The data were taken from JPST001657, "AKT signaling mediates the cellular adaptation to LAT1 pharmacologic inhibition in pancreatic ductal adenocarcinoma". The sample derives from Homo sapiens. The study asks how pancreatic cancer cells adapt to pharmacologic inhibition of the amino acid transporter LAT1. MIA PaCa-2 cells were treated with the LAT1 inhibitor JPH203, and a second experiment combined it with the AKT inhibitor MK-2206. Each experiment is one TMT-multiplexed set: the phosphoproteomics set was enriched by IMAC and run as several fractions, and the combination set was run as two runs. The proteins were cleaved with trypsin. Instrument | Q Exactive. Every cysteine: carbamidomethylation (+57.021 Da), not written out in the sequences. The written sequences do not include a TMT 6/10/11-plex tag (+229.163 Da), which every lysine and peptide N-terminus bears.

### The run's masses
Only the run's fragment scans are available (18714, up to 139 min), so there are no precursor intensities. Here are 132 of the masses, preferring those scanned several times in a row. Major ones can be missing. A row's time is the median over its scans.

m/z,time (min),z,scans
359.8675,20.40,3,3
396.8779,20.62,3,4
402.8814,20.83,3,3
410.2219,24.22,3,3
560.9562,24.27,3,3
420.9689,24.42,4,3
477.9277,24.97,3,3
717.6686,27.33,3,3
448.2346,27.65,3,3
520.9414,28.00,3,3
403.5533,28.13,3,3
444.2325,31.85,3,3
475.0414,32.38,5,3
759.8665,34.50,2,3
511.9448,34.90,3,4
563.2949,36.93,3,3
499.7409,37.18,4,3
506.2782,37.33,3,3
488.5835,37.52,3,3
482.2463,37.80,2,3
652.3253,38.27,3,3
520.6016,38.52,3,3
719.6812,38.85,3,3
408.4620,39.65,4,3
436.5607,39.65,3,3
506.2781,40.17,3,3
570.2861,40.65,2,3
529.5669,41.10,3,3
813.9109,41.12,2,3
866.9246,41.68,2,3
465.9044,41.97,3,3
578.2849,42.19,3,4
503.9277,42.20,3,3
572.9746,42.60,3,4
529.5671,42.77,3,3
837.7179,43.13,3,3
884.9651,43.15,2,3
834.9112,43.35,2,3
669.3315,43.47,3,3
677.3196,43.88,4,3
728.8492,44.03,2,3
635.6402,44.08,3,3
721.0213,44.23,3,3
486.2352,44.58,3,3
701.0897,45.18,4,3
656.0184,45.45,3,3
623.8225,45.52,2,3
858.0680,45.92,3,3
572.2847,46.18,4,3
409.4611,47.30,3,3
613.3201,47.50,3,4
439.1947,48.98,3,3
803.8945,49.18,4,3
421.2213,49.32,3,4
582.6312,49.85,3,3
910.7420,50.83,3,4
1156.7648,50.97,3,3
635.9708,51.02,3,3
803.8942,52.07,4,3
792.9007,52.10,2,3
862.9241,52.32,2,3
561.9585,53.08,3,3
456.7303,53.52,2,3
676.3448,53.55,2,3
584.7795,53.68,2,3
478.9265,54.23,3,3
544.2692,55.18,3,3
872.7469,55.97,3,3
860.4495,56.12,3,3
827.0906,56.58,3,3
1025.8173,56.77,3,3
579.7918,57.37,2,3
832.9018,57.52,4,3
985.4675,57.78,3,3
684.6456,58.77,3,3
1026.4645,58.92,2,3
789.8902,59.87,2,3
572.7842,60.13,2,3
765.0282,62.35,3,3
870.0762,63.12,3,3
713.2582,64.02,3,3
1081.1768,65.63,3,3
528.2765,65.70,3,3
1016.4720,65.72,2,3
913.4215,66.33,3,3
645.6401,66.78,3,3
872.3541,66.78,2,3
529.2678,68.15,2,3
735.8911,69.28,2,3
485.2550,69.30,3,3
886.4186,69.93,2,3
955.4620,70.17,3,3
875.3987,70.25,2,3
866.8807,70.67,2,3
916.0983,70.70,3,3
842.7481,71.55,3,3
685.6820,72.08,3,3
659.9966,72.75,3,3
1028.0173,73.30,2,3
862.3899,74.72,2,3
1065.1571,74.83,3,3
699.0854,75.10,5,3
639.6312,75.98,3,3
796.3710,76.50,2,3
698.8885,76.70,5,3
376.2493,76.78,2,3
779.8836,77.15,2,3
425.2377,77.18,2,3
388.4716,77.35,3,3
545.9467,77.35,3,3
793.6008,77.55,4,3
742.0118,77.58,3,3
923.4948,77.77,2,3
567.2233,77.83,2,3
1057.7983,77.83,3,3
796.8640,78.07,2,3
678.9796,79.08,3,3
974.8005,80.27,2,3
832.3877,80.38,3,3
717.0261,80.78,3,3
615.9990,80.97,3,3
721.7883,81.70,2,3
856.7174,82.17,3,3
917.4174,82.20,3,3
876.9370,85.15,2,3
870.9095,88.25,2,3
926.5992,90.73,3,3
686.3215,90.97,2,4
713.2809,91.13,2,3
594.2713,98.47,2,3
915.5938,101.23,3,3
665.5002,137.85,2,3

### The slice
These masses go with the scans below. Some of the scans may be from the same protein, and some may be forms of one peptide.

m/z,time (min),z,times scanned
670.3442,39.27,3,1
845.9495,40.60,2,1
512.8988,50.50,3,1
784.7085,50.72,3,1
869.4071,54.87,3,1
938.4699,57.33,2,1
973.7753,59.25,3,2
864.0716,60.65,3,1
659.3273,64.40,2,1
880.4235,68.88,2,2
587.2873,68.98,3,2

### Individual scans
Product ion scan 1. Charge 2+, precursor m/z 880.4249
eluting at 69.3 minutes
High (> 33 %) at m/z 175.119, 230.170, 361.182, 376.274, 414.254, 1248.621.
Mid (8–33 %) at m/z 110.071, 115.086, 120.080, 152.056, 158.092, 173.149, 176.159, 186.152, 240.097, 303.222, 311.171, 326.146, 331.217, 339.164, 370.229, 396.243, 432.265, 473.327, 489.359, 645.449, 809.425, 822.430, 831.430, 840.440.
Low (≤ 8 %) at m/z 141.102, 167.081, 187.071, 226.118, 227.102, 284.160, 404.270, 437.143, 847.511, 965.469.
Best candidate: TT(ph)PSVVAFTADGER - likely, 80%; TTPS(ph)VVAFTADGER - long shot, 10%
From: Stress-70 protein, mitochondrial (HSPA9, P38646)
Peak identities for the first candidate:
120.080 → imm F
158.092 → y1-NH3
175.119 → y1
187.071 → int(AD)
230.170 → intact tag
284.160 → int(PSV)
303.222 → a1
331.217 → b1
361.182 → y3
414.254 → b2-H3PO4
831.430 → prec-H3PO4++
965.469 → y9
1248.621 → y12

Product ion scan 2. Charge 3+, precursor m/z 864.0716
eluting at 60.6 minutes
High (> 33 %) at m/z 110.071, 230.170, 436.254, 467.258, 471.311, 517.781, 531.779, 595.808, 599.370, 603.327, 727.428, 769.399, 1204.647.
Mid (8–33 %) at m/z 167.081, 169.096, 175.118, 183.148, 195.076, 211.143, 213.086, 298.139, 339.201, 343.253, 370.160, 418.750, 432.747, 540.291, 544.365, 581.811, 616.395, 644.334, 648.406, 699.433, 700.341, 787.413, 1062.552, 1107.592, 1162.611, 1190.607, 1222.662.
Best candidate: LQQQHS(ph)EQPPLQPS(ph)PVMTR - near certain, 99%
From: Torsin-1A-interacting protein 1 (TOR1AIP1, Q5JTV8)
Peak identities:
110.071 → imm H
175.118 → y1
183.148 → int(PL-CO)
211.143 → int(PL)
230.170 → intact tag
339.201 → int(PLQ)
343.253 → b1
432.747 → b5++
436.254 → int(QPPL)
467.258 → b6-H3PO4++
471.311 → b2
531.779 → b7-H3PO4++
595.808 → b8-H3PO4++
599.370 → b3
603.327 → y5
644.334 → b9-H3PO4++
699.433 → a4
727.428 → b4
769.399 → y7-H3PO4
1062.552 → b7-H3PO4
1107.592 → y10-H3PO4
1190.607 → b8-H3PO4
1204.647 → y11-H3PO4

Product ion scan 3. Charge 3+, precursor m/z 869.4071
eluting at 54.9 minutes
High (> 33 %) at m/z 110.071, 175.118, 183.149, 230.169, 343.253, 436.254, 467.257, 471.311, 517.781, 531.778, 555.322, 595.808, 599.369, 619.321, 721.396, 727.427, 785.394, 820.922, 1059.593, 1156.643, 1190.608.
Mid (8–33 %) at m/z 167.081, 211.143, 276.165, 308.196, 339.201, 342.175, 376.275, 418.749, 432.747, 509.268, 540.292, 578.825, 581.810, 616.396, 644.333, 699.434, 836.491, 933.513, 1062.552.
Against scan 2, the neutral mass is about 16.01 Da heavier. The peaks in common include that scan's b1, b2, b3, b4, b5++ and y1. Moved by the same mass: that scan's y5 to 619.321.
Best candidate: LQQQHS(ph)EQPPLQPS(ph)PVM(ox)TR - near certain, 99%
From: Torsin-1A-interacting protein 1 (TOR1AIP1, Q5JTV8)
Peak identities:
110.071 → imm H
175.118 → y1
183.149 → int(PL-CO)
211.143 → int(PL)
230.169 → intact tag
276.165 → y2
308.196 → int(PPL)
339.201 → int(PLQ)
343.253 → b1
432.747 → b5++
436.254 → int(QPPL)
467.257 → b6-H3PO4++
471.311 → b2
531.778 → b7-H3PO4++
555.322 → y5-CH4SO
595.808 → b8-H3PO4++
599.369 → b3
619.321 → y5
644.333 → b9-H3PO4++
699.434 → a4
727.427 → b4
785.394 → y7-H3PO4
933.513 → b6-H3PO4
1062.552 → b7-H3PO4
1190.608 → b8-H3PO4

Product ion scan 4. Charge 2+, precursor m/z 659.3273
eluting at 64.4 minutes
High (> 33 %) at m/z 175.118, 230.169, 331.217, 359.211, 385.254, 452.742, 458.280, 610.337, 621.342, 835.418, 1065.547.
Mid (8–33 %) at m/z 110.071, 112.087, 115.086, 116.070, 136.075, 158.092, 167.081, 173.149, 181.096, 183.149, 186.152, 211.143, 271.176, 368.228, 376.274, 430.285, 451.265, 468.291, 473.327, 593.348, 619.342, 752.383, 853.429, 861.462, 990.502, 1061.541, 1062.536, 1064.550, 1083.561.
Best candidate: EVYMT(ph)PLR - near certain, 99%
From: Condensin complex subunit 3 (NCAPG, Q9BPX3)
Peak identities:
112.087 → imm R-NH3
136.075 → imm Y
158.092 → y1-NH3
175.118 → y1
183.149 → int(PL-CO)
211.143 → int(PL)
230.169 → intact tag
271.176 → y2-NH3
331.217 → a1
359.211 → b1
368.228 → y3-NH3
385.254 → y3
430.285 → a2
458.280 → b2
468.291 → y4-H3PO4
593.348 → a3
610.337 → prec-H3PO4++
621.342 → b3
752.383 → b4
835.418 → b5-H3PO4
861.462 → y7-H3PO4

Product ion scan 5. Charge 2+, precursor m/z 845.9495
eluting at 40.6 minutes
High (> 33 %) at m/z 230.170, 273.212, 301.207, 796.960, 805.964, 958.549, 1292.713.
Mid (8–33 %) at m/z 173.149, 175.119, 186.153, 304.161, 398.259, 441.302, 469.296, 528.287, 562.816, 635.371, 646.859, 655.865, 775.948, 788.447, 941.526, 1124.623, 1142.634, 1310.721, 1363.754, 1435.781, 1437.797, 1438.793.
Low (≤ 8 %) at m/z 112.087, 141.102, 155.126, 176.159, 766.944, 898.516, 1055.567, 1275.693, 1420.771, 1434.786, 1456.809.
Best candidate: APAPS(ph)PAKEER - near certain, 99%
From: Paralemmin-1 (PALM, O75781)
Peak identities:
112.087 → imm R-NH3
175.119 → y1
230.170 → intact tag
273.212 → a1
301.207 → b1
304.161 → y2
398.259 → b2
441.302 → a3
469.296 → b3
562.816 → y8-H3PO4++
635.371 → b5-H3PO4
646.859 → y10-H3PO4++
796.960 → prec-H3PO4++
941.526 → y6-NH3
958.549 → y6
1124.623 → y8-H3PO4
1292.713 → y10-H3PO4

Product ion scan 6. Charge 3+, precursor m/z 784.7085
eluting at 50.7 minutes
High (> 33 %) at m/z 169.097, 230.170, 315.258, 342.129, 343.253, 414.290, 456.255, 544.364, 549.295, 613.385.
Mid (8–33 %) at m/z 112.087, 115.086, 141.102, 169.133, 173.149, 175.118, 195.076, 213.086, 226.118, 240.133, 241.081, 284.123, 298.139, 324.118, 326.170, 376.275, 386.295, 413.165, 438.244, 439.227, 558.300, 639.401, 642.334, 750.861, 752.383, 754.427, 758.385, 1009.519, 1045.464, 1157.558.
Best candidate: LAPQN(deam)GGS(ph)SDAPAYRTPPSR - very likely, 85%
From: Torsin-1A-interacting protein 1 (TOR1AIP1, Q5JTV8)
Peak identities:
112.087 → imm R-NH3
141.102 → int(AP-CO)
169.097 → int(AP)
175.118 → y1
226.118 → int(PQ)
230.170 → intact tag
240.133 → int(APA)
284.123 → int(DAP)
315.258 → a1
343.253 → b1
386.295 → a2
414.290 → b2
438.244 → y4-H2O
439.227 → y4-NH3
456.255 → y4
549.295 → y10-H2O++
558.300 → y10++
639.401 → b4
750.861 → y15-H3PO4++
754.427 → b5

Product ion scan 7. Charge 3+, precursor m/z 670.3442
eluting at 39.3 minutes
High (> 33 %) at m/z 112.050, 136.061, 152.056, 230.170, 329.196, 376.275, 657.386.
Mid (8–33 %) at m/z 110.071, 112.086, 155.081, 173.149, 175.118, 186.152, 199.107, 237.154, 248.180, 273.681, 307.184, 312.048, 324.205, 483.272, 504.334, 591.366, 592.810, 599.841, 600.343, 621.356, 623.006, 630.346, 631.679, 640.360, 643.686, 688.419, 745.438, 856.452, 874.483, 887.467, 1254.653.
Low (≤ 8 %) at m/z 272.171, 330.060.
Best candidate: SRTT(ph)PGPEEGPSQK - very likely, 85%; SRT(ph)TPGPEEGPSQK - long shot, 10%
From: Proline-rich protein 14 (PRR14, Q9BWN1)
Peak identities for the first candidate:
112.086 → imm R-NH3
230.170 → intact tag
237.154 → b2++
329.196 → b4-H3PO4++
376.275 → y1
504.334 → y2
591.366 → y3
657.386 → b4-H3PO4
688.419 → y4
745.438 → y5
874.483 → y6
1254.653 → y10

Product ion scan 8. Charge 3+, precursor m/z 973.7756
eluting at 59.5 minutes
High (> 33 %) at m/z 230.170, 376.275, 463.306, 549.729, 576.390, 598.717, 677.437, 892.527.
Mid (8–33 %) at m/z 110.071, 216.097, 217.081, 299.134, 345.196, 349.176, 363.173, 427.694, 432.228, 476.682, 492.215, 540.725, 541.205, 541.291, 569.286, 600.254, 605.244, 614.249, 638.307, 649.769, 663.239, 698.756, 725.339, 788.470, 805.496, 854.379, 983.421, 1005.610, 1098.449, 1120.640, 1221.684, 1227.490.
Best candidate: DSHS(ph)SEEDEASSQTDLSQTISK - likely, 65%; DSHSS(ph)EEDEASSQTDLSQTISK - long shot, 35%
From: Torsin-1A-interacting protein 1 (TOR1AIP1, Q5JTV8)
Peak identities for the first candidate:
110.071 → imm H
216.097 → int(SQ)
217.081 → int(SE)
230.170 → intact tag
345.196 → b1
363.173 → b5-H3PO4++
376.275 → y1
427.694 → b6-H3PO4++
432.228 → b2
463.306 → y2
476.682 → b6++
492.215 → b7-H3PO4++
541.205 → b7++
541.291 → a3
549.729 → b8-H3PO4++
569.286 → b3
576.390 → y3
598.717 → b8++
614.249 → b9-H3PO4++
638.307 → b4-H3PO4
649.769 → b10-H3PO4++
663.239 → b9++
677.437 → y4
698.756 → b10++
725.339 → b5-H3PO4
788.470 → y5-NH3
805.496 → y5
854.379 → b6-H3PO4
892.527 → y6
983.421 → b7-H3PO4
1005.610 → y7
1098.449 → b8-H3PO4
1120.640 → y8
1221.684 → y9
1227.490 → b9-H3PO4

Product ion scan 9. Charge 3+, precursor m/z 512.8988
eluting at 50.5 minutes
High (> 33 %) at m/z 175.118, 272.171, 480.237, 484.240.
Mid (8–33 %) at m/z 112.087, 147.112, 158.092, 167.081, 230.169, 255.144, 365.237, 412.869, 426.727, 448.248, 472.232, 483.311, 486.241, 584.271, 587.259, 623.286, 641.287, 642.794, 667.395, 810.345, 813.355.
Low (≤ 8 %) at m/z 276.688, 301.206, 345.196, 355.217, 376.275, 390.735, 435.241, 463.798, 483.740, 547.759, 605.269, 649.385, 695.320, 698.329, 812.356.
Best candidate: unassigned

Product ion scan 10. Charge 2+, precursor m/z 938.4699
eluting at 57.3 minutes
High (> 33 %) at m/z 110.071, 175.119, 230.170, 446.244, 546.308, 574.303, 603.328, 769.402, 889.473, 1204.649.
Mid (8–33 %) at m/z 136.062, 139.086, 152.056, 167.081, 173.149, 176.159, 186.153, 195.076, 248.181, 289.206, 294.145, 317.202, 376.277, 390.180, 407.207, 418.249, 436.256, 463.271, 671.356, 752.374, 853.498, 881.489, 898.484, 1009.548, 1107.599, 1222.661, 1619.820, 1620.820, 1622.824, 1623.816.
Best candidate: SEQPPLQPS(ph)PVMTR - near certain, 99%
From: Torsin-1A-interacting protein 1 (TOR1AIP1, Q5JTV8)
Peak identities:
175.119 → y1
230.170 → intact tag
289.206 → a1
317.202 → b1
390.180 → y3-NH3
407.207 → y3
418.249 → a2
436.256 → int(QPPL)
446.244 → b2
546.308 → a3
574.303 → b3
603.328 → y5
671.356 → b4
769.402 → y7-H3PO4
853.498 → a6
881.489 → b6
889.473 → prec-H3PO4++
1009.548 → b7
1107.599 → y10-H3PO4
1204.649 → y11-H3PO4

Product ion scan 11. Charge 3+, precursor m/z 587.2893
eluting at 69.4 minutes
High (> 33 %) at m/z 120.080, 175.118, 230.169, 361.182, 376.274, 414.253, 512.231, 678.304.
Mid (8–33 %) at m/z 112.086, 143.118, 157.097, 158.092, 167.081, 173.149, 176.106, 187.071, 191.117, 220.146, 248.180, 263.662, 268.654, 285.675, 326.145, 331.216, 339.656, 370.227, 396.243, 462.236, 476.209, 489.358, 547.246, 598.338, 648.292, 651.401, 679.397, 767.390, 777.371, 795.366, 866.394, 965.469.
Best candidate: TT(ph)PSVVAFTADGER - near certain, 99%
From: Stress-70 protein, mitochondrial (HSPA9, P38646)
Peak identities:
112.086 → imm R-NH3
120.080 → imm F
158.092 → y1-NH3
175.118 → y1
187.071 → int(AD)
230.169 → intact tag
331.216 → b1
361.182 → y3
414.253 → b2-H3PO4
476.209 → y4
512.231 → b2
547.246 → y5
598.338 → b4-H3PO4
648.292 → y6
678.304 → b4-H2O
777.371 → b5-H2O
795.366 → y7
866.394 → y8
965.469 → y9

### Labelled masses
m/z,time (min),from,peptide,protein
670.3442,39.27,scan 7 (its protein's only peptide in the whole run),SRTT(ph)PGPEEGPSQK (site uncertain),PRR14 (rests on one peptide)
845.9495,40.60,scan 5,APAPS(ph)PAKEER,PALM
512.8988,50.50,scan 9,no label,-
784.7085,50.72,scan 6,LAPQN(deam)GGS(ph)SDAPAYRTPPSR,TOR1AIP1
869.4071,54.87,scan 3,LQQQHS(ph)EQPPLQPS(ph)PVM(ox)TR,TOR1AIP1
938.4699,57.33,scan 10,SEQPPLQPS(ph)PVMTR,TOR1AIP1
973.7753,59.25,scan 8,DSHS(ph)SEEDEASSQTDLSQTISK (site uncertain),TOR1AIP1
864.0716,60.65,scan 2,LQQQHS(ph)EQPPLQPS(ph)PVMTR,TOR1AIP1
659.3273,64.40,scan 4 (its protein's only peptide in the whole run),EVYMT(ph)PLR,NCAPG (rests on one peptide)
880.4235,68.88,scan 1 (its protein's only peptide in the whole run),TT(ph)PSVVAFTADGER (site uncertain),HSPA9 (rests on one peptide)
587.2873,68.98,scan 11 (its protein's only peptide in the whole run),TT(ph)PSVVAFTADGER,HSPA9 (rests on one peptide)

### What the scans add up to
- Scans 2, 3, 6, 8 and 10: 4 peptides of Torsin-1A-interacting protein 1 (TOR1AIP1, Q5JTV8). These scans cover residues 32-51, 130-148 and 153-174 of its 583 residues.